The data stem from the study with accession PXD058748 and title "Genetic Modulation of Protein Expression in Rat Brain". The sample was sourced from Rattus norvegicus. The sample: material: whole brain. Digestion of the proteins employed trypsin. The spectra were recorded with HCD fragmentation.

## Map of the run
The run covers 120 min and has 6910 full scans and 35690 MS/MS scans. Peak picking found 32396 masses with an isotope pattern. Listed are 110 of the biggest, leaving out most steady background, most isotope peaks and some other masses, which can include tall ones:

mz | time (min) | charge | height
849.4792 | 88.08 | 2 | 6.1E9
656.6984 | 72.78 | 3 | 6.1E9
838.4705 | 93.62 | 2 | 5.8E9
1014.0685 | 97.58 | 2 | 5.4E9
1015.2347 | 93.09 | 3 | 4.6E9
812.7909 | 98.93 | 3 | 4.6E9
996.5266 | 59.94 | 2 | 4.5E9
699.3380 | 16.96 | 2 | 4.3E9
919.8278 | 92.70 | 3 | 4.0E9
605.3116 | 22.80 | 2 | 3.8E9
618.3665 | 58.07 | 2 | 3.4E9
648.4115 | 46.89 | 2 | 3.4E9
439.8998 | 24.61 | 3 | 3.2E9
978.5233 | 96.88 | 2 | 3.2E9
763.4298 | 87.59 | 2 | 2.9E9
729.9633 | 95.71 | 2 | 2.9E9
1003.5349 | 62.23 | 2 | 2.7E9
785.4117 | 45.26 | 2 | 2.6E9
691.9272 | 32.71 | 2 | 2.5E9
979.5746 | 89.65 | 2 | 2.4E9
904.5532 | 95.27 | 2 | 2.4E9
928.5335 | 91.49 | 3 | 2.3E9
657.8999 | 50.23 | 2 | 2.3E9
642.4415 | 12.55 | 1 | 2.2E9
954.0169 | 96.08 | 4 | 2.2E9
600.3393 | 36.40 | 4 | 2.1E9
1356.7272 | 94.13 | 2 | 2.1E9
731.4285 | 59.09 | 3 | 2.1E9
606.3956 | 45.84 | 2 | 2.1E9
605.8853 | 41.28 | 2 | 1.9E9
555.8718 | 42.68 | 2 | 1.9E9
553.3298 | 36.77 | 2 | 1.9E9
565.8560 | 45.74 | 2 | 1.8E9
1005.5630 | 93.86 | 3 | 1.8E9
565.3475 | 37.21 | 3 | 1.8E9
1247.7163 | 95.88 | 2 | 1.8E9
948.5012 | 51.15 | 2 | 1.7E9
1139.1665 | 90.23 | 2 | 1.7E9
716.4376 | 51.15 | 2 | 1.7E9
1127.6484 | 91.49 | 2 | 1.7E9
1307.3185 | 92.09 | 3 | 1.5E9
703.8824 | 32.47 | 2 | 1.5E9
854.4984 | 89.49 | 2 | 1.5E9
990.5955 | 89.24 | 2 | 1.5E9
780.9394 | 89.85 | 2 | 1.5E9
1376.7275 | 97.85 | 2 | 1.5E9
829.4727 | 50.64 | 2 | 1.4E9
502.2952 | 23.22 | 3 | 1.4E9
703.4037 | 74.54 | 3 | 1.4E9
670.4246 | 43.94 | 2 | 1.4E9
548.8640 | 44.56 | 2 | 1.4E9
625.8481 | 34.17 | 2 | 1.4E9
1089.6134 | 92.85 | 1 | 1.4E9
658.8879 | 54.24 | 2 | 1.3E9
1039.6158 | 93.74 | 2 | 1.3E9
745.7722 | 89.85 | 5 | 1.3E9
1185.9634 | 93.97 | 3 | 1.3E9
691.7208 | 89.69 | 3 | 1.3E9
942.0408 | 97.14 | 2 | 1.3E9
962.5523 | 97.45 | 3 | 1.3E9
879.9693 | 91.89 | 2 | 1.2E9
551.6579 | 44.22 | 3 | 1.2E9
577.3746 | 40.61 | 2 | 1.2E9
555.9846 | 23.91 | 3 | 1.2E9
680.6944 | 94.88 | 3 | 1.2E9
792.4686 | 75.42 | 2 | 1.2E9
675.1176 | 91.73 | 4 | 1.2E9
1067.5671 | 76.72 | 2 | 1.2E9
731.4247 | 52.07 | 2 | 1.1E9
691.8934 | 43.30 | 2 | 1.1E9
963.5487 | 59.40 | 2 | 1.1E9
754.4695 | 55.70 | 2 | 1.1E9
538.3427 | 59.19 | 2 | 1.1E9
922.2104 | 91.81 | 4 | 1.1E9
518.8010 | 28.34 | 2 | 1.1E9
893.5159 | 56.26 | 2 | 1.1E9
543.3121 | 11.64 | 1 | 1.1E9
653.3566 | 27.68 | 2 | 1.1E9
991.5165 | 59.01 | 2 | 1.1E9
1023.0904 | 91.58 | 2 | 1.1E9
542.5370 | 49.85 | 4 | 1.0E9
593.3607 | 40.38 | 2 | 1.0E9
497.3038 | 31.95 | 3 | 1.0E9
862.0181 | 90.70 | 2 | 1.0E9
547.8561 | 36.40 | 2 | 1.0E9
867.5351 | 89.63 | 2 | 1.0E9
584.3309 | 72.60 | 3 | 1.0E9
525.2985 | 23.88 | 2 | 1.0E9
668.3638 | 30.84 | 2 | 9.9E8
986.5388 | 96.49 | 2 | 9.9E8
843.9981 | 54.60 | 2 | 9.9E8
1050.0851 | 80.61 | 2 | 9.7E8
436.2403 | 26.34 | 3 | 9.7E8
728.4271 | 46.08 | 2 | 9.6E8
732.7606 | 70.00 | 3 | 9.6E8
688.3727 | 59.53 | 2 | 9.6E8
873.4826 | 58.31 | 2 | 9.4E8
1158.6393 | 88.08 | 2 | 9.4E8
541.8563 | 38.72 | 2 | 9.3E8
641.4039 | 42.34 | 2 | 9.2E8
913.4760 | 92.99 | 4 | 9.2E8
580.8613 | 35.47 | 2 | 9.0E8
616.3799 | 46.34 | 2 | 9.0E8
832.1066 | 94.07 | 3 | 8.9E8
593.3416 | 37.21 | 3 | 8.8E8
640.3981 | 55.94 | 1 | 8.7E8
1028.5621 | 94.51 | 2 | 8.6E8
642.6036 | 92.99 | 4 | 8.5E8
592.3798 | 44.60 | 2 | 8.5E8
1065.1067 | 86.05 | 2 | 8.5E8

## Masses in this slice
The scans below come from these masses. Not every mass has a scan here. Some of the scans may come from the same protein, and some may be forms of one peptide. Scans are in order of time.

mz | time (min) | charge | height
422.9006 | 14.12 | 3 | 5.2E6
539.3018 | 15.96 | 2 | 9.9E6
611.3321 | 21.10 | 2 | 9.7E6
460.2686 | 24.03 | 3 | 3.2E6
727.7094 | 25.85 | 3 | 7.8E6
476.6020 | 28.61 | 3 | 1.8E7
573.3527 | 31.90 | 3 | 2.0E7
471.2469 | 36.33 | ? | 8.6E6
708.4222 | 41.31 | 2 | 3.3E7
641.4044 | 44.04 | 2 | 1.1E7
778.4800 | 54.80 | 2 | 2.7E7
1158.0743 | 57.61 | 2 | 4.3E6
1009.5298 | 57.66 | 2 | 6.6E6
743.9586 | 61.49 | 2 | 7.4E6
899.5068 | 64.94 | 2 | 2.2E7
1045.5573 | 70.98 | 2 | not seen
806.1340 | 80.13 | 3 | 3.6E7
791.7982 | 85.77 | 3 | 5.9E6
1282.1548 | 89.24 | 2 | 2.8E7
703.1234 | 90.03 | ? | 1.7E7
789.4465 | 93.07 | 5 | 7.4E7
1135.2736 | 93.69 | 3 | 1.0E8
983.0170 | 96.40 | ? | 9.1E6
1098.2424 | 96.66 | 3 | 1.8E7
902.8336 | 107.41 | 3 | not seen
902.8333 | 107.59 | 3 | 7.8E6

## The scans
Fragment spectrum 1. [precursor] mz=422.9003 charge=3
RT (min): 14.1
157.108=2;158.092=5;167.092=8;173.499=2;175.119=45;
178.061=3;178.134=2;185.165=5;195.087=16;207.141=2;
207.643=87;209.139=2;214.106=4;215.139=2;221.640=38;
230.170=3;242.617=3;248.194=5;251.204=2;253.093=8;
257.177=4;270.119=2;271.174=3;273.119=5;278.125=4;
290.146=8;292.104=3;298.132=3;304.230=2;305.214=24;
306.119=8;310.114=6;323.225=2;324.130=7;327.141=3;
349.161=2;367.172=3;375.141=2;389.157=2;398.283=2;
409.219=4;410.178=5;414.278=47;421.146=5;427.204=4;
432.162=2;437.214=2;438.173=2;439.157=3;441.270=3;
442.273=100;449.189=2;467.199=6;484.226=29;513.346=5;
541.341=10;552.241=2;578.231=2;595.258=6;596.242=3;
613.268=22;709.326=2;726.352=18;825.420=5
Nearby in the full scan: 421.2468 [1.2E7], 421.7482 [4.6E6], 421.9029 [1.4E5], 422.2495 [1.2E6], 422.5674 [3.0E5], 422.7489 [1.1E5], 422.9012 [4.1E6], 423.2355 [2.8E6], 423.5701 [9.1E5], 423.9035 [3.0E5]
Marked peaks: y1 +R 175.119 | y2 +D 290.146 | y3 +H 427.204 | y3 2+ 214.106 | y4 +G 484.226 | y4 2+ 242.617 | y5 +E 613.268 | y6 +L 726.352 | y7 +V 825.420 | b1 +(tmtpro)-H 442.273 | b1 2+ 221.640 | b2 +V 541.341 | b2 2+ 271.174 | y1-H2O 157.108 | y1-NH3 158.092 | y2-NH3 273.119 | y3-NH3 410.178 | y4-NH3 467.199 | y5-H2O 595.258 | y5-NH3 596.242 | y5-H2O 2+ 298.132 | y6-NH3 709.326 | a1 414.278 | a2 513.346 | internal GH-CO 167.092 | internal GH 195.087 | internal HD 253.093 | internal EGH-H2O 306.119 | internal GHD 310.114 | internal EGH 324.130 | internal LEGH 437.214 | internal EGHD 439.157 | tag ion 305.214
Interpretation: (tmtpro)-HVLEGHDR
How sure: 0.99

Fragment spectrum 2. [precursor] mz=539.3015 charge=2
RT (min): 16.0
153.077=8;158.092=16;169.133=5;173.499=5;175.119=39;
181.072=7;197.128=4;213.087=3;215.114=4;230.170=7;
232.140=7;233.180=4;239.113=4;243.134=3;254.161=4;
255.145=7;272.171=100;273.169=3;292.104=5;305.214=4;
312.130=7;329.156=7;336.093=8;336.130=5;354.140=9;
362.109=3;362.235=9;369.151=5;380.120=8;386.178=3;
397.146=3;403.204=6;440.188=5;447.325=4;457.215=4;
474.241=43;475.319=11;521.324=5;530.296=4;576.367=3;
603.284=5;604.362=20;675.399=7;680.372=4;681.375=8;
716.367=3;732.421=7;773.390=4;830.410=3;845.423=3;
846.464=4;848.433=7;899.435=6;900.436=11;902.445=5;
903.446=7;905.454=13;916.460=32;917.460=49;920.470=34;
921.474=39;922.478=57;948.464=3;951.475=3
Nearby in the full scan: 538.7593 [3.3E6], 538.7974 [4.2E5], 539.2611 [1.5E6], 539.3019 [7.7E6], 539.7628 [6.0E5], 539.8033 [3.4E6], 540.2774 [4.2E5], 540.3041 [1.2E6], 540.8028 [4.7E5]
Marked peaks: y1 +R 175.119 | y2 +G 232.140 | y4 +GN 403.204 | y5 +A 474.241 | y6 +E 603.284 | y7 +L 716.367 | b1 +(tmtpro)-G 362.235 | b2 +L 475.319 | b3 +E 604.362 | b4 +A 675.399 | b5 +G 732.421 | b6 +N 846.464 | y1-NH3 158.092 | y2-NH3 215.114 | y3-NH3 329.156 | y4-NH3 386.178 | y5-NH3 457.215 | a2 447.325 | a3 576.367 | p-H2O 2+ 530.296 | tag ion 305.214
Interpretation: (tmtpro)-GLEAGNGR
How sure: 0.99

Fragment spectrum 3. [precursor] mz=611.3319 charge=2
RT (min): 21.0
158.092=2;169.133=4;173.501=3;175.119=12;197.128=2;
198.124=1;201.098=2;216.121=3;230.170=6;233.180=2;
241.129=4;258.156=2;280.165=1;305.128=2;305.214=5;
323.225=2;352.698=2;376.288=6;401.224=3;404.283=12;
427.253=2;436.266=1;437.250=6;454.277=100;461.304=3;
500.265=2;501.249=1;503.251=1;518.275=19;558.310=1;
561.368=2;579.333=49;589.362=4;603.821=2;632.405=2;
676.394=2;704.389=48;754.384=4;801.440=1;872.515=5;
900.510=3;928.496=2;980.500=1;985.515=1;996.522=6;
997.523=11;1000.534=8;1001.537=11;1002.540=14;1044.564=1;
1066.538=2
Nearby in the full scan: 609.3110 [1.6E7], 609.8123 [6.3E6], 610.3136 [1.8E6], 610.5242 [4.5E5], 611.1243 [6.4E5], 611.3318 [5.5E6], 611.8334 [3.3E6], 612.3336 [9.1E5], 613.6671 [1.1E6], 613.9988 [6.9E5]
Marked peaks: y1 +R 175.119 | y4 +PVM(ox) 518.275 | b1 +(tmtpro)-V 404.283 | b2 +G 461.304 | b3 +Q 589.362 | b4 +D 704.389 | b5 +P 801.440 | b6 +V 900.510 | y1-NH3 158.092 | y2-CH4SO 258.156 | y2-NH3 305.128 | y4-CH4SO 454.277 | y4-H2O 500.265 | y4-NH3 501.249 | y7-CH4SO 754.384 | a1 376.288 | a3 561.368 | a4 676.394 | a6 872.515 | p-CH4SO 2+ 579.333 | tag ion 305.214
Interpretation: (tmtpro)-VGQDPVM(ox)R
How sure: 0.99

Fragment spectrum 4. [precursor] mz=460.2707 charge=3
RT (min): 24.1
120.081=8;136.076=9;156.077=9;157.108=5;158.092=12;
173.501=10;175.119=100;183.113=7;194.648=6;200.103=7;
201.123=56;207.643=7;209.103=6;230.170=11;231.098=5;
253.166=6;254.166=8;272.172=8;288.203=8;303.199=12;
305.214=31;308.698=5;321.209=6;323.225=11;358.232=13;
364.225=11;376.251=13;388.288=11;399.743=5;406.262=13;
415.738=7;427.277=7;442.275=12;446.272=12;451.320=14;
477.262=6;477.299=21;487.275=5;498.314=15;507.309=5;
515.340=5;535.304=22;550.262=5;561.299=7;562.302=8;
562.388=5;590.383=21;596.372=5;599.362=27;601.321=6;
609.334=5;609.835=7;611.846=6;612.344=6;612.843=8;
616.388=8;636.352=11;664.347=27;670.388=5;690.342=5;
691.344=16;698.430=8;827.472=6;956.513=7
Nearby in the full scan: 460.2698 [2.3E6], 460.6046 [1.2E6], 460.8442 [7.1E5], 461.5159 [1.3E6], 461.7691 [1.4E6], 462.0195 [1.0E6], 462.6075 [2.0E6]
Marked peaks: y1 +R 175.119 | y4 +ALR 515.340 | y5 +T 616.388 | y5 2+ 308.698 | y6 2+ +V 358.232 | y8 2+ +EE 487.275 | b1 +(tmtpro)-T 406.262 | b2 +E 535.304 | b3 +E 664.347 | y1-H2O 157.108 | y1-NH3 158.092 | y3-NH3 427.277 | y4-NH3 498.314 | y5-NH3 599.362 | y6-NH3 698.430 | y7-NH3 827.472 | y8-NH3 956.513 | a2 507.309 | a3 636.352 | internal TALR 442.275 | tag ion 305.214
Interpretation: (tmtpro)-TEEVTALRR
How sure: 0.99

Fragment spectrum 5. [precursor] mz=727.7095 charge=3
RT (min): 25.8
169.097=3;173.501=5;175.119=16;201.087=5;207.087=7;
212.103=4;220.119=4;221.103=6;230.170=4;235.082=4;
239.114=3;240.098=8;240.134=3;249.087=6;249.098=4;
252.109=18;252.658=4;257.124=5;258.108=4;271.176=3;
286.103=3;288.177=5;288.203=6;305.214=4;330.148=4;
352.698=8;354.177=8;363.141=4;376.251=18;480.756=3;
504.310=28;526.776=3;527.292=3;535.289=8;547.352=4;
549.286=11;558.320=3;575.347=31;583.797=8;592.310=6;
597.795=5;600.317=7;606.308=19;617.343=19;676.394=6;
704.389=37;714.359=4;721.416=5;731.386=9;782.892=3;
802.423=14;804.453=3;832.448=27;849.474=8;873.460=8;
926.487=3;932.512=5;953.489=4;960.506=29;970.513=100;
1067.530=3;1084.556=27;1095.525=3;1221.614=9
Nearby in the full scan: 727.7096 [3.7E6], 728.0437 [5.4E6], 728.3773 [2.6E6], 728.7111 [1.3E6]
Marked peaks: y1 +R 175.119 | y2 +I 288.203 | y5 +PTM 617.343 | y6 +N 731.386 | y7 +A 802.423 | y8 +A 873.460 | y9 +P 970.513 | y10 +N 1084.556 | y11 +H 1221.614 | b1 +(tmtpro)-A 376.251 | b2 +Q 504.310 | b3 +A 575.347 | b4 +E 704.389 | b5 +Q 832.448 | b6 +Q 960.506 | b7 2+ +H 549.286 | b8 2+ +N 606.308 | b12 2+ 782.892 | y2-NH3 271.176 | y5-NH3 600.317 | y6-NH3 714.359 | y9-NH3 953.489 | y10-NH3 1067.530 | b3-NH3 558.320 | b8-NH3 2+ 597.795 | a3 547.352 | a4 676.394 | a5 804.453 | a6 932.512 | internal PA 169.097 | internal AE 201.087 | internal NP 212.103 | internal EQ-H2O 240.098 | internal PAA 240.134 | internal HN 252.109 | internal QQ 257.124 | internal EQ 258.108 | internal PTM 330.148 | internal NPAA 354.177 | tag ion 305.214
Interpretation: (tmtpro)-AQAEQQHNPAANPTMIR
How sure: 0.99

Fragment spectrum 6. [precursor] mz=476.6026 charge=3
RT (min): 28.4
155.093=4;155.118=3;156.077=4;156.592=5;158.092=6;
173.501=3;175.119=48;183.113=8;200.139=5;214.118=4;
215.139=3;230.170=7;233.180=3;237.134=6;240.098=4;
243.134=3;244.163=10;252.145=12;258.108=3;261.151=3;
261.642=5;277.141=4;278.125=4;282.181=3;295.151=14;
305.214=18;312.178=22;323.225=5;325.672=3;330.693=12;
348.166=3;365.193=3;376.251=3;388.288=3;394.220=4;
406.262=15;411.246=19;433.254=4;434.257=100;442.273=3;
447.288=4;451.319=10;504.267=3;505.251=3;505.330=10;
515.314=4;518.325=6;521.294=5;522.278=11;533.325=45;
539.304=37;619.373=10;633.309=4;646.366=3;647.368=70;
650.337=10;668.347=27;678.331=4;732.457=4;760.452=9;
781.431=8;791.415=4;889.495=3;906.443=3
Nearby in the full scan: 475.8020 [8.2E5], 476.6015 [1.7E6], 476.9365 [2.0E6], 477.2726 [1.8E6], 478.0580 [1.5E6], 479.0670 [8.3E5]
Marked peaks: y1 +R 175.119 | y2 +H 312.178 | y2 2+ 156.592 | y3 +V 411.246 | y4 +Q 539.304 | y5 +E 668.347 | y6 +L 781.431 | y6 3+ 261.151 | b1 +(tmtpro)-E 434.257 | b2 +V 533.325 | b3 +N 647.368 | b4 +L 760.452 | b5 +E 889.495 | y1-NH3 158.092 | y2-NH3 295.151 | y3-NH3 394.220 | y4-H2O 521.294 | y4-NH3 522.278 | y4-NH3 2+ 261.642 | y5-H2O 650.337 | y5-H2O 2+ 325.672 | b2-H2O 515.314 | a1 406.262 | a2 505.330 | a3 619.373 | a4 732.457 | internal VN 214.118 | internal LE-CO 215.139 | internal VH 237.134 | internal EQ-H2O 240.098 | internal LE 243.134 | internal EQ 258.108 | internal QVH 365.193 | tag ion 305.214
Interpretation: (tmtpro)-EVNLEQVHR
How sure: 0.99

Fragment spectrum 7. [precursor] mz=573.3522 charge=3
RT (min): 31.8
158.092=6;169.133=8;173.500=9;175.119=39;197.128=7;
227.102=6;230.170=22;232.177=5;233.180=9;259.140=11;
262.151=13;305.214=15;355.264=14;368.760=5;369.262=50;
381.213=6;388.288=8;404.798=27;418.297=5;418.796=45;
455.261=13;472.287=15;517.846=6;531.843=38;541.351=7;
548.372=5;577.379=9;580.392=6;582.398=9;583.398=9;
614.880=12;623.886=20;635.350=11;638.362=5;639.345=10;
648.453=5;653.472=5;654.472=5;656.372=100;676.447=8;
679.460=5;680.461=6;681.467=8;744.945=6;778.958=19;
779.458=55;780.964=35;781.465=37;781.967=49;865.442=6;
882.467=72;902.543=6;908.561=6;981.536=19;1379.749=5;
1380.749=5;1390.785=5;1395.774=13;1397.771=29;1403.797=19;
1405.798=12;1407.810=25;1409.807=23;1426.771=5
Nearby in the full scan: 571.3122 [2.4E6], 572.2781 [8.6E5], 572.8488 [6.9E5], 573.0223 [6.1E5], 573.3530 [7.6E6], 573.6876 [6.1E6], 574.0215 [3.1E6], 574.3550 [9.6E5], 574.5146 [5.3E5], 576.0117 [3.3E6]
Marked peaks: y1 +R 175.119 | y4 +PVT 472.287 | y6 +PS 656.372 | y8 +PE 882.467 | y9 +V 981.536 | b1 2+ +(tmtpro)-K(tmtpro) 369.262 | b2 2+ +V 418.796 | b4 2+ +PE 531.843 | b6 2+ +PS 623.886 | y1-NH3 158.092 | y2-NH3 259.140 | y4-NH3 455.261 | y6-H2O 638.362 | y6-NH3 639.345 | y8-NH3 865.442 | b6-H2O 2+ 614.880 | internal VP-CO 169.133 | internal VP 197.128 | internal PE 227.102 | internal PSPV 381.213 | tag ion 305.214
Interpretation: (tmtpro)-K(tmtpro)VPEPSPVTR
How sure: 0.99

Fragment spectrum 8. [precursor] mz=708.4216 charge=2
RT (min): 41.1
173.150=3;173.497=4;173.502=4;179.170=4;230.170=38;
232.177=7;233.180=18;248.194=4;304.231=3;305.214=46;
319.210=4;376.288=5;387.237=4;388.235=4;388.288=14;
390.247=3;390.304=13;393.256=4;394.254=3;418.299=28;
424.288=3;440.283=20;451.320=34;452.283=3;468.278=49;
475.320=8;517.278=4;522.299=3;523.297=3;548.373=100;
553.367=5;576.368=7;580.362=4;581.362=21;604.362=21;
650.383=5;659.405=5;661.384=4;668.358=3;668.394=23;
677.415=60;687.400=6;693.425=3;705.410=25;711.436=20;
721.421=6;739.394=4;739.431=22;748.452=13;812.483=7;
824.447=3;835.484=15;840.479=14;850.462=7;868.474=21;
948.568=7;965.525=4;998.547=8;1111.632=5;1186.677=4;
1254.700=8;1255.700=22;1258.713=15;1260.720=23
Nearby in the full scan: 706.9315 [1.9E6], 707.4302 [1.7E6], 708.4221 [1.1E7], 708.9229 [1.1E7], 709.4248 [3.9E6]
Marked peaks: y1 +K(tmtpro) 451.320 | y2 +P 548.373 | y3 +Y 711.436 | y4 +T 812.483 | y6 +GE 998.547 | b1 +(tmtpro)-L 418.299 | b2 +G 475.320 | b3 +E 604.362 | b4 +T 705.410 | b5 +Y 868.474 | b6 +P 965.525 | y3-H2O 693.425 | b4-H2O 687.400 | b5-H2O 850.462 | a1 390.304 | a3 576.368 | a5 840.479 | tag ion 305.214
Interpretation: (tmtpro)-LGETYPK(tmtpro)
How sure: 0.90
Probably co-isolated: (tmtpro)-YISAPEK(tmtpro) [z=2] - y2 580.362 | b2 581.362 | b3 668.394 | y3 677.415 | b4 739.431 | y4 748.452 | y5 835.484 | y6 948.568

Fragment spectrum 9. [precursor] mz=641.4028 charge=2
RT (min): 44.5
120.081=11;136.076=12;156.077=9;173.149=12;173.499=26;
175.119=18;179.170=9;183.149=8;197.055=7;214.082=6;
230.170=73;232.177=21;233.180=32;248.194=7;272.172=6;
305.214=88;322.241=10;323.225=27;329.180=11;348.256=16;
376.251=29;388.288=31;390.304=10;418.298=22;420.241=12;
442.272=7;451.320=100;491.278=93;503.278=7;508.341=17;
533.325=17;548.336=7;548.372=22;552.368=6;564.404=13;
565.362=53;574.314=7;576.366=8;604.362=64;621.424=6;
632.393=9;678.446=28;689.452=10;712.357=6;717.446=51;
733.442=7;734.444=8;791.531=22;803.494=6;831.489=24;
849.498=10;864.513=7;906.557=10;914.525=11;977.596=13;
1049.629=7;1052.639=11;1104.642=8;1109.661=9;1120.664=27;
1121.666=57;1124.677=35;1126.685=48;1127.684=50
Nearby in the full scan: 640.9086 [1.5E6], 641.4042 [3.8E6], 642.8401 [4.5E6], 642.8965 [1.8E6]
Marked peaks: y1 +K(tmtpro) 451.320 | y2 +L 564.404 | y3 +G 621.424 | y4 +G 678.446 | y5 +L 791.531 | y6 +D 906.557 | b1 +(tmtpro)-A 376.251 | b2 +D 491.278 | b3 +L 604.362 | b6 +GGL 831.489 | a1 348.256 | a3 576.366 | a6 803.494 | p-H2O 2+ 632.393 | tag ion 305.214
Interpretation: (tmtpro)-ADLGGLK(tmtpro)
How sure: 0.95

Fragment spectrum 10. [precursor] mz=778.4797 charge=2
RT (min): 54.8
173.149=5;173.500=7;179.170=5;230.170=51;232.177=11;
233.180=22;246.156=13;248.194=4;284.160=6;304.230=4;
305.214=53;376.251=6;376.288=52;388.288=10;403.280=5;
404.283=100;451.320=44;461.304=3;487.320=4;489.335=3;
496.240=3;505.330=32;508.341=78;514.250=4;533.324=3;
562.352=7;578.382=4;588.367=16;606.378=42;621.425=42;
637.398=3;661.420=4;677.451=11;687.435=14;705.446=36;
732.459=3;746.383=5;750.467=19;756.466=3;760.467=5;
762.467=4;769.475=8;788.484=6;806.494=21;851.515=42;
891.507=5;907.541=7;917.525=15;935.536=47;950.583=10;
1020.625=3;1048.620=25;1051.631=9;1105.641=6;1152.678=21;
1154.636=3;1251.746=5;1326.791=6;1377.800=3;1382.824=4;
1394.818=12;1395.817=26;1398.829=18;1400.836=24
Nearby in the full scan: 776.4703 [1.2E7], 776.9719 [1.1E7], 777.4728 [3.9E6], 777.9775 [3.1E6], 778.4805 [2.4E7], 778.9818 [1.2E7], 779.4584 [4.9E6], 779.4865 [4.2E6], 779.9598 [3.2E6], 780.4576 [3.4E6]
Marked peaks: y1 +K(tmtpro) 451.320 | y2 +G 508.341 | y3 +I 621.425 | y4 +E 750.467 | y5 +T 851.515 | y6 +V 950.583 | y7 +T 1051.631 | y8 +T 1152.678 | b1 +(tmtpro)-V 404.283 | b2 +T 505.330 | b3 +T 606.378 | b4 +V 705.446 | b5 +T 806.494 | b6 +E 935.536 | b7 +I 1048.620 | b8 +G 1105.641 | y4-H2O 732.459 | b2-H2O 487.320 | b3-H2O 588.367 | b4-H2O 687.435 | b5-H2O 788.484 | b6-H2O 917.525 | a1 376.288 | a3 578.382 | a4 677.451 | a6 907.541 | a7 1020.625 | p-H2O 2+ 769.475 | tag ion 305.214
Interpretation: (tmtpro)-VTTVTEIGK(tmtpro)
How sure: 0.99

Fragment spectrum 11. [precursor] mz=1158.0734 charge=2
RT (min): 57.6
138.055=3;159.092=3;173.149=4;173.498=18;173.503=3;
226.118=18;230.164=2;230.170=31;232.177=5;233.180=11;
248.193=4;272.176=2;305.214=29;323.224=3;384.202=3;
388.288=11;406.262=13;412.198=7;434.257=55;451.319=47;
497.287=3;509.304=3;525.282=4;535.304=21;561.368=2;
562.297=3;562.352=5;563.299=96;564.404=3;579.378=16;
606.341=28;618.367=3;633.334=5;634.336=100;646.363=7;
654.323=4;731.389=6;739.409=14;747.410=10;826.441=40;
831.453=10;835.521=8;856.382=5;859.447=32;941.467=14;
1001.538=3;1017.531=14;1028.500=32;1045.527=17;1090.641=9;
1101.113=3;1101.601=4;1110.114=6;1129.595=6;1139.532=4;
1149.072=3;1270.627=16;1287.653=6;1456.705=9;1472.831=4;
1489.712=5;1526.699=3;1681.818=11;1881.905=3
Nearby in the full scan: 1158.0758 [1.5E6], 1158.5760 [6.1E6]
Marked peaks: y1 +K(tmtpro) 451.319 | y2 +Q 579.378 | y3 +C(cam) 739.409 | y4 +S 826.441 | y5 +D 941.467 | y6 +S 1028.500 | y8 +LE 1270.627 | y9 +W 1456.705 | y11 +PQ 1681.818 | y13 +EA 1881.905 | b1 +(tmtpro)-E 434.257 | b2 +E 563.299 | b3 +A 634.336 | b4 +P 731.389 | b5 +Q 859.447 | b6 +W 1045.527 | b8 +LE 1287.653 | b10 +SD 1489.712 | y2-H2O 561.368 | y2-NH3 562.352 | y7-H2O 1139.532 | a1 406.262 | a2 535.304 | a3 606.341 | a5 831.453 | a6 1017.531 | p-H2O 2+ 1149.072 | internal PQ 226.118 | internal PQW 412.198 | internal PQWL 525.282 | internal PQWLE 654.323 | immonium W 159.092 | tag ion 305.214
Interpretation: (tmtpro)-EEAPQWLESDSC(cam)QK(tmtpro)
How sure: 0.99

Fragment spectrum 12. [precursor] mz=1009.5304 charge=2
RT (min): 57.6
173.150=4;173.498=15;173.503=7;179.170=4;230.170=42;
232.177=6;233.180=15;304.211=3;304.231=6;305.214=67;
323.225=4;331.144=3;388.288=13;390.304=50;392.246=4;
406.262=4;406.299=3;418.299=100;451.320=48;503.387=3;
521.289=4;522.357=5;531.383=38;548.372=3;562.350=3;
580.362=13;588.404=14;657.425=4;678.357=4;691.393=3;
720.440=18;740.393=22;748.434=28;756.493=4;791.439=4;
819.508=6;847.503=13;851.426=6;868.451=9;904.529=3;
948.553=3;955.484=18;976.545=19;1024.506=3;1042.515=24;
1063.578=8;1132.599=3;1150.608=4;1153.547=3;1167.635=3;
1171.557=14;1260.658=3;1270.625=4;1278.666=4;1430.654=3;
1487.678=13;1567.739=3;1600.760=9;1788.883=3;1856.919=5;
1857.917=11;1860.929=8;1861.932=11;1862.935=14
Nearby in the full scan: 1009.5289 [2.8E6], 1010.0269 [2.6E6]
Marked peaks: y1 +K(tmtpro) 451.320 | y2 +E 580.362 | y3 +C(cam) 740.393 | y4 +Q 868.451 | y5 +S 955.484 | y6 +S 1042.515 | y7 +E 1171.557 | y8 +V 1270.625 | y9 +C(cam) 1430.654 | y10 +G 1487.678 | y11 +L 1600.760 | b1 +(tmtpro)-I 418.299 | b2 +L 531.383 | b3 +G 588.404 | b4 +C(cam) 748.434 | b5 +V 847.503 | b6 +E 976.545 | b7 +S 1063.578 | b8 +S 1150.608 | b9 +Q 1278.666 | b11 +C(cam)E 1567.739 | y2-H2O 562.350 | y4-NH3 851.426 | y6-H2O 1024.506 | y7-H2O 1153.547 | b8-H2O 1132.599 | b9-H2O 1260.658 | a1 390.304 | a2 503.387 | a4 720.440 | a5 819.508 | a6 948.553 | internal LGC(cam) 331.144 | tag ion 305.214
Interpretation: (tmtpro)-ILGC(cam)VESSQC(cam)EK(tmtpro)
How sure: 0.99

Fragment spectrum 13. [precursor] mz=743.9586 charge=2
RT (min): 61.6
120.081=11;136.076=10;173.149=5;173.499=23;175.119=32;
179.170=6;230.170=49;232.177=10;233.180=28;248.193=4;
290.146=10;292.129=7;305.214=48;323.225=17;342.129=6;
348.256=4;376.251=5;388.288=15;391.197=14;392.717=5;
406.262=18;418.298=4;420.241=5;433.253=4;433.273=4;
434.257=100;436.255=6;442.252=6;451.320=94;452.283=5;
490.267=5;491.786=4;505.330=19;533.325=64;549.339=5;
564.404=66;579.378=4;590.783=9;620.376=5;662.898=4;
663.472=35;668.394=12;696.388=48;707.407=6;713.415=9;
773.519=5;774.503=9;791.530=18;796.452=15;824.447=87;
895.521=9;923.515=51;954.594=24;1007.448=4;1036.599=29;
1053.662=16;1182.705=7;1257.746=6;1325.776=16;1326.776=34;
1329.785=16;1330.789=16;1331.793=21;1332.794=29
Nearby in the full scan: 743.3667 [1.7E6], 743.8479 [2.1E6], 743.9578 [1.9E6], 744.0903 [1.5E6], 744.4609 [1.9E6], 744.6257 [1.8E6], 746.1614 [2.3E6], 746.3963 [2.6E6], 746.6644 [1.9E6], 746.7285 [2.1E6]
Marked peaks: y1 +K(tmtpro) 451.320 | y2 +L 564.404 | y3 +V 663.472 | y4 +Q 791.530 | y5 +Y 954.594 | y6 +V 1053.662 | b1 +(tmtpro)-E 434.257 | b2 +V 533.325 | b3 +Y 696.388 | b4 +Q 824.447 | b5 +V 923.515 | b6 +L 1036.599 | y4-H2O 773.519 | y4-NH3 774.503 | a1 406.262 | a2 505.330 | a3 668.394 | a4 796.452 | a5 895.521 | internal YQ 292.129 | internal VYQ 391.197 | internal VYQV 490.267 | immonium Y 136.076 | tag ion 305.214
Interpretation: (tmtpro)-EVYQVLK(tmtpro)
How sure: 0.99

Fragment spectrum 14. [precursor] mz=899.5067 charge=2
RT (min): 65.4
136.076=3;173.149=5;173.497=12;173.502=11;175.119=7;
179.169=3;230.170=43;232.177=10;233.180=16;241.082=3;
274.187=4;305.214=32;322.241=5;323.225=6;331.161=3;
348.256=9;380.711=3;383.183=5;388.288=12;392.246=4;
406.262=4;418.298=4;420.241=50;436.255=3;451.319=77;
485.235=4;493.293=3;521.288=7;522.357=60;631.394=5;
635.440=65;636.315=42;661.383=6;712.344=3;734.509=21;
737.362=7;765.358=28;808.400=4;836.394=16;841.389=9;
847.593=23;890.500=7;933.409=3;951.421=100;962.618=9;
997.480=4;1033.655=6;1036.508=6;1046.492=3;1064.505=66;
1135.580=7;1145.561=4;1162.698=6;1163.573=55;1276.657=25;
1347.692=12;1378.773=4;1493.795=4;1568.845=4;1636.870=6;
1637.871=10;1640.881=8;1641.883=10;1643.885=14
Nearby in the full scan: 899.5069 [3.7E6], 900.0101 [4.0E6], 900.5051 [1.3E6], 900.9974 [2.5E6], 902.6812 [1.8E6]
Marked peaks: y1 +K(tmtpro) 451.319 | y2 +A 522.357 | y3 +L 635.440 | y4 +V 734.509 | y5 +L 847.593 | y6 +D 962.618 | y7 +A 1033.655 | y8 +E 1162.698 | y10 +TD 1378.773 | b1 +(tmtpro)-D 420.241 | b2 +T 521.288 | b3 +D 636.315 | b4 +E 765.358 | b5 +A 836.394 | b6 +D 951.421 | b7 +L 1064.505 | b8 +V 1163.573 | b9 +L 1276.657 | b10 +A 1347.692 | b6-H2O 933.409 | b7-H2O 1046.492 | b8-H2O 1145.561 | a1 392.246 | a2 493.293 | a4 737.362 | a5 808.400 | a7 1036.508 | a8 1135.580 | p-H2O 2+ 890.500 | tag ion 305.214
Interpretation: (tmtpro)-DTDEADLVLAK(tmtpro)
How sure: 0.99

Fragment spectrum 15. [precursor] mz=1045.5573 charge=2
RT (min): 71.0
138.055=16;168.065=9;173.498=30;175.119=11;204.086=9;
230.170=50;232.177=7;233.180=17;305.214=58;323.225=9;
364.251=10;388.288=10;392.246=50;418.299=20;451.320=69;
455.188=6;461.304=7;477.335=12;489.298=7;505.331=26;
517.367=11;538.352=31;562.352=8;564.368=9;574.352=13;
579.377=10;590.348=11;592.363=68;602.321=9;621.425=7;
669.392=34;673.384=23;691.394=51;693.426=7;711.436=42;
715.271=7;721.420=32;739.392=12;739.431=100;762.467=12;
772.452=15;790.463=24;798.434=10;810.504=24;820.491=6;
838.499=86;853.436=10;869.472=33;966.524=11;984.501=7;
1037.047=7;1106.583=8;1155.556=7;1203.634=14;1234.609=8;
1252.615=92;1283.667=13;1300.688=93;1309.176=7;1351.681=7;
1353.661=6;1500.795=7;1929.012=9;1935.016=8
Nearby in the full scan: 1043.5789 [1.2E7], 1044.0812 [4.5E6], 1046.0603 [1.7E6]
Marked peaks: y1 +K(tmtpro) 451.320 | y2 +S 538.352 | y3 +M 669.392 | y4 +E 798.434 | y5 +A 869.472 | y6 +D 984.501 | y8 +GN 1155.556 | y9 +P 1252.615 | y10 +V 1351.681 | b1 +(tmtpro)-S 392.246 | b2 +L 505.331 | b3 +S 592.363 | b4 +F 739.431 | b5 +V 838.499 | y9-H2O 1234.609 | b3-H2O 574.352 | b4-H2O 721.420 | b5-H2O 820.491 | b9-H2O 1203.634 | a1 364.251 | a2 477.335 | a3 564.368 | a4 711.436 | a5 810.504 | p-NH3 2+ 1037.047 | internal PGNDA 455.188 | tag ion 305.214
Interpretation: (tmtpro)-SLSFVPGNDAEMSK(tmtpro)
How sure: 0.99

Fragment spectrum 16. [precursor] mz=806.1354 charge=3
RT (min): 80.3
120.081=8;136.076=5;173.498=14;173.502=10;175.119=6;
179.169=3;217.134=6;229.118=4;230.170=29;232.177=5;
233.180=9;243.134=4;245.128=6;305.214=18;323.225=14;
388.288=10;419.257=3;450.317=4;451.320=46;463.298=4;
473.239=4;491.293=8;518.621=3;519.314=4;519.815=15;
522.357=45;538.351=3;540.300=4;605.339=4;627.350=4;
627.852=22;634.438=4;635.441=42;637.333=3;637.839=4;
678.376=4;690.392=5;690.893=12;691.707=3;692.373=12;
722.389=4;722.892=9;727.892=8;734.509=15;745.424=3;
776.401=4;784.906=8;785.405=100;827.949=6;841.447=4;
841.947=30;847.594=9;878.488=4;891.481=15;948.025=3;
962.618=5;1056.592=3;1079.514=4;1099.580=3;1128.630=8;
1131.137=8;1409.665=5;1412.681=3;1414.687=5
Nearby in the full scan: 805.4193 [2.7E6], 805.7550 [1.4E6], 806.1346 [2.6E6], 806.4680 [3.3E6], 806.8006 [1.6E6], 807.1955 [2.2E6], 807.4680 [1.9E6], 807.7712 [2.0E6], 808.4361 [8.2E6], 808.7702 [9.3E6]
Relative to scan 14, the neutral mass is about 618.39 Da heavier. Recurring here: that scan's y1, y2, y3, y4, y5 and y6.
Marked peaks: y1 +K(tmtpro) 451.320 | y2 +A 522.357 | y3 +L 635.441 | y4 +V 734.509 | y5 +L 847.594 | y6 +D 962.618 | b1 +(tmtpro)-W 491.293 | b3 2+ +K(tmtpro)D 519.815 | b5 2+ +TD 627.852 | b6 2+ +E 692.373 | b7 2+ +A 727.892 | b8 2+ +D 785.405 | b9 2+ +L 841.947 | b10 2+ +V 891.481 | b11 2+ +L 948.025 | b8-H2O 2+ 776.401 | a1 463.298 | internal DL 229.118 | tag ion 305.214
Interpretation: (tmtpro)-WK(tmtpro)DTDEADLVLAK(tmtpro)
How sure: 0.99

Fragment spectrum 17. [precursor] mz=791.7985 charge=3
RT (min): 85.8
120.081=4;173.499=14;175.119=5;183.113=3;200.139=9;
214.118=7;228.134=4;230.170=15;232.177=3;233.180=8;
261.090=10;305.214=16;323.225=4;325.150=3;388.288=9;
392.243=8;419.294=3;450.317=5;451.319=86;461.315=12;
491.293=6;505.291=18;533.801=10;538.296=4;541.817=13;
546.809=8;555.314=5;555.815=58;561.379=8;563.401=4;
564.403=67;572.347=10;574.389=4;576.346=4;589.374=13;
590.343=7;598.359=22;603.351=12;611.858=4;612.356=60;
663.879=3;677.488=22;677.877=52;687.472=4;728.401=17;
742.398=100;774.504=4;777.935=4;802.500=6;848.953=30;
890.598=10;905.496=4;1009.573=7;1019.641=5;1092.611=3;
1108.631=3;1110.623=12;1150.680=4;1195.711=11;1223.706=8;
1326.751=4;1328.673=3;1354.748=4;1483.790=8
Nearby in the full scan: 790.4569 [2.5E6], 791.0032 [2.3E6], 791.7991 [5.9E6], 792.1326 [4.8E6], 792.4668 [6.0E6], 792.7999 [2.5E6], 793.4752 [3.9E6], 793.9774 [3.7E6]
Marked peaks: y1 +K(tmtpro) 451.319 | y2 +L 564.403 | y3 +L 677.488 | y5 +VN 890.598 | y6 +E 1019.641 | y7 +M 1150.680 | b1 +(tmtpro)-R 461.315 | b2 +Q 589.374 | b4 2+ +PP 392.243 | b6 +PE 1009.573 | b6 2+ 505.291 | b7 +T 1110.623 | b7 2+ 555.815 | b8 +I 1223.706 | b8 2+ 612.356 | b9 +M 1354.748 | b9 2+ 677.877 | b10 +E 1483.790 | b10 2+ 742.398 | b12 2+ +VN 848.953 | b13 2+ +L 905.496 | y4-NH3 774.504 | b2-NH3 572.347 | b7-H2O 1092.611 | b7-H2O 2+ 546.809 | b8-H2O 2+ 603.351 | a2 561.379 | a8 1195.711 | a9 1326.751 | internal NL-CO 200.139 | internal VN 214.118 | internal NL 228.134 | internal ME 261.090 | tag ion 305.214
Interpretation: (tmtpro)-RQPPPETIMEVNLLK(tmtpro)
How sure: 0.99

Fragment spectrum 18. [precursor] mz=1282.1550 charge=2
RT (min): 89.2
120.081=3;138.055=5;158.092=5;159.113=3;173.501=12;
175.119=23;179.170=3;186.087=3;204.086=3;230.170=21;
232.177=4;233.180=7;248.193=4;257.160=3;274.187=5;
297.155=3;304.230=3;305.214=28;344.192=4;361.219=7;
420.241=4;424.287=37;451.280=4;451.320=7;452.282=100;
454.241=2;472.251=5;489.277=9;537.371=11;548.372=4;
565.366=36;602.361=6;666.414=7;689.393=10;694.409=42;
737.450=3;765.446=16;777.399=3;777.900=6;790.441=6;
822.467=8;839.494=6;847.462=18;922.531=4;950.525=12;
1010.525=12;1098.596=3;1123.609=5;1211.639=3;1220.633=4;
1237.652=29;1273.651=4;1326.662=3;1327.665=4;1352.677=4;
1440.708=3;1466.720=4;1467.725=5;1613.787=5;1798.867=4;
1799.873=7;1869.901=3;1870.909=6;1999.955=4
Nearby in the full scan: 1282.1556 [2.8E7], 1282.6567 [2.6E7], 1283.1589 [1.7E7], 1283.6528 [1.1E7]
Marked peaks: y1 +R 175.119 | y2 +V 274.187 | y3 +S 361.219 | y4 +Q 489.277 | y5 +I 602.361 | y6 +S 689.393 | y7 +T 790.441 | y8 +G 847.462 | y9 +Y 1010.525 | y10 +L 1123.609 | y11 +N 1237.652 | y12 +D 1352.677 | y13 +N 1466.720 | y14 +F 1613.787 | y16 +GQ 1798.867 | y17 +A 1869.901 | b1 +(tmtpro)-F 452.282 | b2 +I 565.366 | b3 +E 694.409 | b4 +A 765.446 | b5 +G 822.467 | b6 +Q 950.525 | b8 +FN 1211.639 | b9 +D 1326.662 | b10 +N 1440.708 | y1-NH3 158.092 | y2-NH3 257.160 | y3-NH3 344.192 | y4-NH3 472.251 | y11-NH3 1220.633 | a1 424.287 | a2 537.371 | a3 666.414 | a4 737.450 | a6 922.531 | p-NH3 2+ 1273.651 | internal GQ 186.087 | immonium F 120.081 | tag ion 305.214 | b9 M+1 1327.665 | y13 M+1 1467.725 | y16 M+1 1799.873
Interpretation: (tmtpro)-FIEAGQFNDNLYGTSIQSVR
How sure: 0.99

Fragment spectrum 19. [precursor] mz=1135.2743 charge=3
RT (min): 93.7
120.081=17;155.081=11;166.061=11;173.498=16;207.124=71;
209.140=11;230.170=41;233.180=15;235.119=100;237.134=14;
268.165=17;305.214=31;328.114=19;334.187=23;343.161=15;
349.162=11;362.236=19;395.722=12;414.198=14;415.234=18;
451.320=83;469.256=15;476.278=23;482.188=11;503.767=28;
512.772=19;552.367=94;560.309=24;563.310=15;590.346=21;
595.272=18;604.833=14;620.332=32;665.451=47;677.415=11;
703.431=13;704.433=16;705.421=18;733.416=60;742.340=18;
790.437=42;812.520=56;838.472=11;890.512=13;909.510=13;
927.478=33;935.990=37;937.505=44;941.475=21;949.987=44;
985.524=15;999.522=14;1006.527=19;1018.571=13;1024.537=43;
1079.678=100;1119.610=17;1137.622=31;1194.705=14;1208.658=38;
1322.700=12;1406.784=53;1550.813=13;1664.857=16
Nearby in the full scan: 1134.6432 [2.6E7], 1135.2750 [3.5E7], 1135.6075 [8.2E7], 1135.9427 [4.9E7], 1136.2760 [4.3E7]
Marked peaks: y1 +K(tmtpro) 451.320 | y2 +T 552.367 | y3 +I 665.451 | y4 +F 812.520 | y7 +PGI 1079.678 | y8 +D 1194.705 | y10 +PD 1406.784 | b1 +(tmtpro)-G 362.236 | b2 +N 476.278 | b3 +S 563.310 | b4 +G 620.332 | b5 +L 733.416 | b6 +G 790.437 | b7 +F 937.505 | b8 +S 1024.537 | b9 +I 1137.622 | b10 +A 1208.658 | b12 +GG 1322.700 | b14 +ID 1550.813 | b15 +N 1664.857 | b17 2+ +PH 949.987 | b18 2+ +V 999.522 | b8-H2O 1006.527 | b9-H2O 1119.610 | b17-NH3 2+ 941.475 | a5 705.421 | a7 909.510 | internal PG 155.081 | internal PH-CO 207.124 | internal HV-CO 209.140 | internal PH 235.119 | internal HV 237.134 | internal PGI 268.165 | internal PDD 328.114 | internal PHV 334.187 | internal IDN 343.161 | internal NPH 349.162 | internal PGIF 415.234 | internal PDDPG 482.188 | internal PDDPGI 595.272 | immonium F 120.081 | tag ion 305.214
Interpretation: (tmtpro)-GNSGLGFSIAGGIDNPHVPDDPGIFITK(tmtpro)
How sure: 0.99

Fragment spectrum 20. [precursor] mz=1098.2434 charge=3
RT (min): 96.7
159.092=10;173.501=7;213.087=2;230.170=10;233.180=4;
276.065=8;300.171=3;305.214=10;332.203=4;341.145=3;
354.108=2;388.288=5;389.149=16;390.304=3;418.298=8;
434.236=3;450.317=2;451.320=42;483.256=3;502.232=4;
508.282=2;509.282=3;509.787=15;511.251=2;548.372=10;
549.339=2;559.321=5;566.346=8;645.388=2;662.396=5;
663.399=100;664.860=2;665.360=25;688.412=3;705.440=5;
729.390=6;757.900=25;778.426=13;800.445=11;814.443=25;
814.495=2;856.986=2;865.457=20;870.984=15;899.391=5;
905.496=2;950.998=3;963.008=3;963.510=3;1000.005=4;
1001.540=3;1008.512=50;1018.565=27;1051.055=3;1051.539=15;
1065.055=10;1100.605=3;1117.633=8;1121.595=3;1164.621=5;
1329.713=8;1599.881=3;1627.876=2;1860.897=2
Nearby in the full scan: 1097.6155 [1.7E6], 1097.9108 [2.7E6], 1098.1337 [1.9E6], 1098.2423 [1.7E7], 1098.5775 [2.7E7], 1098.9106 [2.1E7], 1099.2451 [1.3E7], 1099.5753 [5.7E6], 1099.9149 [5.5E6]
Marked peaks: y1 +K(tmtpro) 451.320 | y2 +D 566.346 | y3 +P 663.399 | y3 2+ 332.203 | y4 +D 778.426 | y5 +S 865.457 | y6 +W 1051.539 | y7 +L 1164.621 | b1 +(tmtpro)-I 418.298 | b2 +M 549.339 | b3 +R 705.440 | b6 +PTD 1018.565 | b6 2+ 509.787 | b7 +V 1117.633 | b7 2+ 559.321 | b9 +PD 1329.713 | b9 2+ 665.360 | b10 2+ +Q 729.390 | b11 2+ +G 757.900 | b12 +L 1627.876 | b12 2+ 814.443 | b13 2+ +L 870.984 | b14 2+ +C(cam) 950.998 | b15 2+ +D 1008.512 | b16 2+ +L 1065.055 | b17 2+ +L 1121.595 | y3-H2O 645.388 | b3-NH3 688.412 | b6-NH3 1001.540 | b7-NH3 1100.605 | b15-NH3 2+ 1000.005 | a1 390.304 | a12 1599.881 | internal PD 213.087 | internal C(cam)D 276.065 | internal LW 300.171 | internal PDQ 341.145 | internal LC(cam)D 389.149 | internal LLC(cam)D 502.232 | internal PDQGL 511.251 | immonium W 159.092 | tag ion 305.214
Interpretation: (tmtpro)-IMRPTDVPDQGLLC(cam)DLLWSDPDK(tmtpro)
How sure: 0.99

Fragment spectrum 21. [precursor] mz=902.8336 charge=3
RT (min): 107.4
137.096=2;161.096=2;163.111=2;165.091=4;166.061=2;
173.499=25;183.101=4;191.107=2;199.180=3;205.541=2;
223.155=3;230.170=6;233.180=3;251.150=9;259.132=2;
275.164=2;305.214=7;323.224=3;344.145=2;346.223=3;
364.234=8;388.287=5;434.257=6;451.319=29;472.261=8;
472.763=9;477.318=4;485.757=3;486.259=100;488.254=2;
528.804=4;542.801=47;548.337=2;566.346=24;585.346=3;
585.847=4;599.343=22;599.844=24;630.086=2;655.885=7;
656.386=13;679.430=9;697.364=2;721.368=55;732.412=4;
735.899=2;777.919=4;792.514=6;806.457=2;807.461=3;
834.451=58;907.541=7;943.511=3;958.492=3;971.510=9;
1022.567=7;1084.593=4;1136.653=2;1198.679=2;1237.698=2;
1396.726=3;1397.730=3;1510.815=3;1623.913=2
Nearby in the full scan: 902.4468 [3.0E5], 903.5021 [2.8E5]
Marked peaks: y1 +K(tmtpro) 451.319 | y2 +D 566.346 | y3 +I 679.430 | y4 +L 792.514 | y5 +D 907.541 | y6 +D 1022.567 | y9 +C(cam)TI 1396.726 | b1 +(tmtpro)-E 434.257 | b4 +TAD 721.368 | b5 +I 834.451 | b6 +H 971.510 | b6 2+ 486.259 | b7 +L 1084.593 | b7 2+ 542.801 | b8 2+ +L 599.343 | b9 2+ +I 655.885 | b10 2+ +C(cam) 735.899 | y2-H2O 548.337 | y2-NH3 2+ 275.164 | a5 806.457 | a6 943.511 | internal IH-CO 223.155 | internal IH 251.150 | internal IDD 344.145 | internal IHL 364.234 | internal IHLL 477.318 | internal LIC(cam)T 488.254 | tag ion 305.214 | b8 2+ M+1 599.844 | y9 M+1 1397.730
Interpretation: (tmtpro)-ETADIHLLIC(cam)TIDDLIDK(tmtpro)
How sure: 0.99

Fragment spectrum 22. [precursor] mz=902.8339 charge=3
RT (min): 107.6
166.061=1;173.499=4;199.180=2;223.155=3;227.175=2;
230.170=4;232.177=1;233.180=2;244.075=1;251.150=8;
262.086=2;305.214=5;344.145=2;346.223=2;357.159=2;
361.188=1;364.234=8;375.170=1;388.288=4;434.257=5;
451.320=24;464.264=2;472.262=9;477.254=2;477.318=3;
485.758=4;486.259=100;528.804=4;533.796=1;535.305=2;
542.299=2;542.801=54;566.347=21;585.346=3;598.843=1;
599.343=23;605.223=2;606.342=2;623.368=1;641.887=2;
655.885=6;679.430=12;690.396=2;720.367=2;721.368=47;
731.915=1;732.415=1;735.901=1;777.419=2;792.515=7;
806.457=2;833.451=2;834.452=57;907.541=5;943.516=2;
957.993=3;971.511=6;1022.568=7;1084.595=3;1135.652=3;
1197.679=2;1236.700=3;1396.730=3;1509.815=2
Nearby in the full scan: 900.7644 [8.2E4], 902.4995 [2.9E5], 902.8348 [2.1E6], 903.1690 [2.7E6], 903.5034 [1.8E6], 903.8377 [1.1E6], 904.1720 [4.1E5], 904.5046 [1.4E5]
Same precursor as scan 21 and at about the same time. The peaks in common include scan 21's b10 2+, y1, y2, y3, y4, y5, y6 and y9.
Marked peaks: y1 +K(tmtpro) 451.320 | y2 +D 566.347 | y3 +I 679.430 | y4 +L 792.515 | y5 +D 907.541 | y6 +D 1022.568 | y7 +I 1135.652 | y8 +T 1236.700 | y9 +C(cam) 1396.730 | y10 +I 1509.815 | b1 +(tmtpro)-E 434.257 | b2 +T 535.305 | b3 +A 606.342 | b4 +D 721.368 | b5 +I 834.452 | b6 +H 971.511 | b6 2+ 486.259 | b7 +L 1084.595 | b7 2+ 542.801 | b8 +L 1197.679 | b8 2+ 599.343 | b9 2+ +I 655.885 | b10 2+ +C(cam) 735.901 | b14 2+ 957.993 | b6-H2O 2+ 477.254 | b7-H2O 2+ 533.796 | b11-H2O 2+ 777.419 | a5 806.457 | a6 943.516 | internal LL-CO 199.180 | internal IH-CO 223.155 | internal LL 227.175 | internal C(cam)T-H2O 244.075 | internal IH 251.150 | internal C(cam)T 262.086 | internal IDD 344.145 | internal IC(cam)T-H2O 357.159 | internal IHL 364.234 | internal IC(cam)T 375.170 | internal IHLL 477.318 | tag ion 305.214
Interpretation: (tmtpro)-ETADIHLLIC(cam)TIDDLIDK(tmtpro)
How sure: 0.99

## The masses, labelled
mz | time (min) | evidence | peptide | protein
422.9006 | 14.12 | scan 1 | (tmtpro)-HVLEGHDR | Copa
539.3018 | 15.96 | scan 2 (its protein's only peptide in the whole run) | (tmtpro)-GLEAGNGR | Vbp1 (rests on one peptide)
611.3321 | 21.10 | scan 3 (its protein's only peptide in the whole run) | (tmtpro)-VGQDPVM(ox)R | Ssbp1 (rests on one peptide)
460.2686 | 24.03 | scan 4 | (tmtpro)-TEEVTALRR | Kif21a
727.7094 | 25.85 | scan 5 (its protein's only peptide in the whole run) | (tmtpro)-AQAEQQHNPAANPTMIR | Cnot1 (rests on one peptide)
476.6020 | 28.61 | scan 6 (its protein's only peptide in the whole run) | (tmtpro)-EVNLEQVHR | Grid1 (rests on one peptide)
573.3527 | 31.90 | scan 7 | (tmtpro)-K(tmtpro)VPEPSPVTR | Kif21a
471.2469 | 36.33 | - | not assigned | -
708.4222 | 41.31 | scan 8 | (tmtpro)-LGETYPK(tmtpro) | Rnpep
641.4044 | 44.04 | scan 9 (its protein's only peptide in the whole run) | (tmtpro)-ADLGGLK(tmtpro) | Krt83 (or a close relative), a contaminant (rests on one peptide)
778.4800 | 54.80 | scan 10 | (tmtpro)-VTTVTEIGK(tmtpro) | Copa
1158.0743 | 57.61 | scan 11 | (tmtpro)-EEAPQWLESDSC(cam)QK(tmtpro) | Wdfy1
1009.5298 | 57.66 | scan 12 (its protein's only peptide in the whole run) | (tmtpro)-ILGC(cam)VESSQC(cam)EK(tmtpro) | Zfp483 (rests on one peptide)
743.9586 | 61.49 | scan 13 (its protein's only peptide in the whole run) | (tmtpro)-EVYQVLK(tmtpro) | As3mt (rests on one peptide)
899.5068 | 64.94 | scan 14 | (tmtpro)-DTDEADLVLAK(tmtpro) | Cbx5
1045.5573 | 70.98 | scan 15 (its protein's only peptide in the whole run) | (tmtpro)-SLSFVPGNDAEMSK(tmtpro) | Arid1b (rests on one peptide)
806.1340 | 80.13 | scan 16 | (tmtpro)-WK(tmtpro)DTDEADLVLAK(tmtpro) | Cbx5
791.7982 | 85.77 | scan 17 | (tmtpro)-RQPPPETIMEVNLLK(tmtpro) | Dlg3
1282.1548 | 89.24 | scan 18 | (tmtpro)-FIEAGQFNDNLYGTSIQSVR | Dlg3
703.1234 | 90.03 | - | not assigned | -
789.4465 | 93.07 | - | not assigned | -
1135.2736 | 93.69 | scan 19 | (tmtpro)-GNSGLGFSIAGGIDNPHVPDDPGIFITK(tmtpro) | Dlg3
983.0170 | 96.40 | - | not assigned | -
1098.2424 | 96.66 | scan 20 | (tmtpro)-IMRPTDVPDQGLLC(cam)DLLWSDPDK(tmtpro) | Ppp1ca (or a close relative)
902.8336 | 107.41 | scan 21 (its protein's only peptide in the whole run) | (tmtpro)-ETADIHLLIC(cam)TIDDLIDK(tmtpro) | Abhd10 (rests on one peptide)
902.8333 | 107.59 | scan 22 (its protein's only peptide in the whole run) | (tmtpro)-ETADIHLLIC(cam)TIDDLIDK(tmtpro) | Abhd10 (rests on one peptide)

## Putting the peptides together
- Scans 1 and 10: 2 peptides of Coatomer subunit alpha (Copa, G3V6T1). These scans cover residues 202-209 and 1206-1214 of its 1227 residues.
- Scans 4 and 7: 2 peptides of Kinesin-like protein KIF21A (Kif21a, D3ZCG2). These scans cover residues 829-837 and 1236-1245 of its 1672 residues.
- Scans 14 and 16: 2 peptides of Cbx5 protein (Cbx5, B2RYU7). These scans cover residues 142-154 of its 191 residues.
- Scans 17, 18 and 19: 3 peptides of Disks large homolog 3 (Dlg3, Q62936). These scans cover residues 155-182, 235-249 and 723-742 of its 849 residues.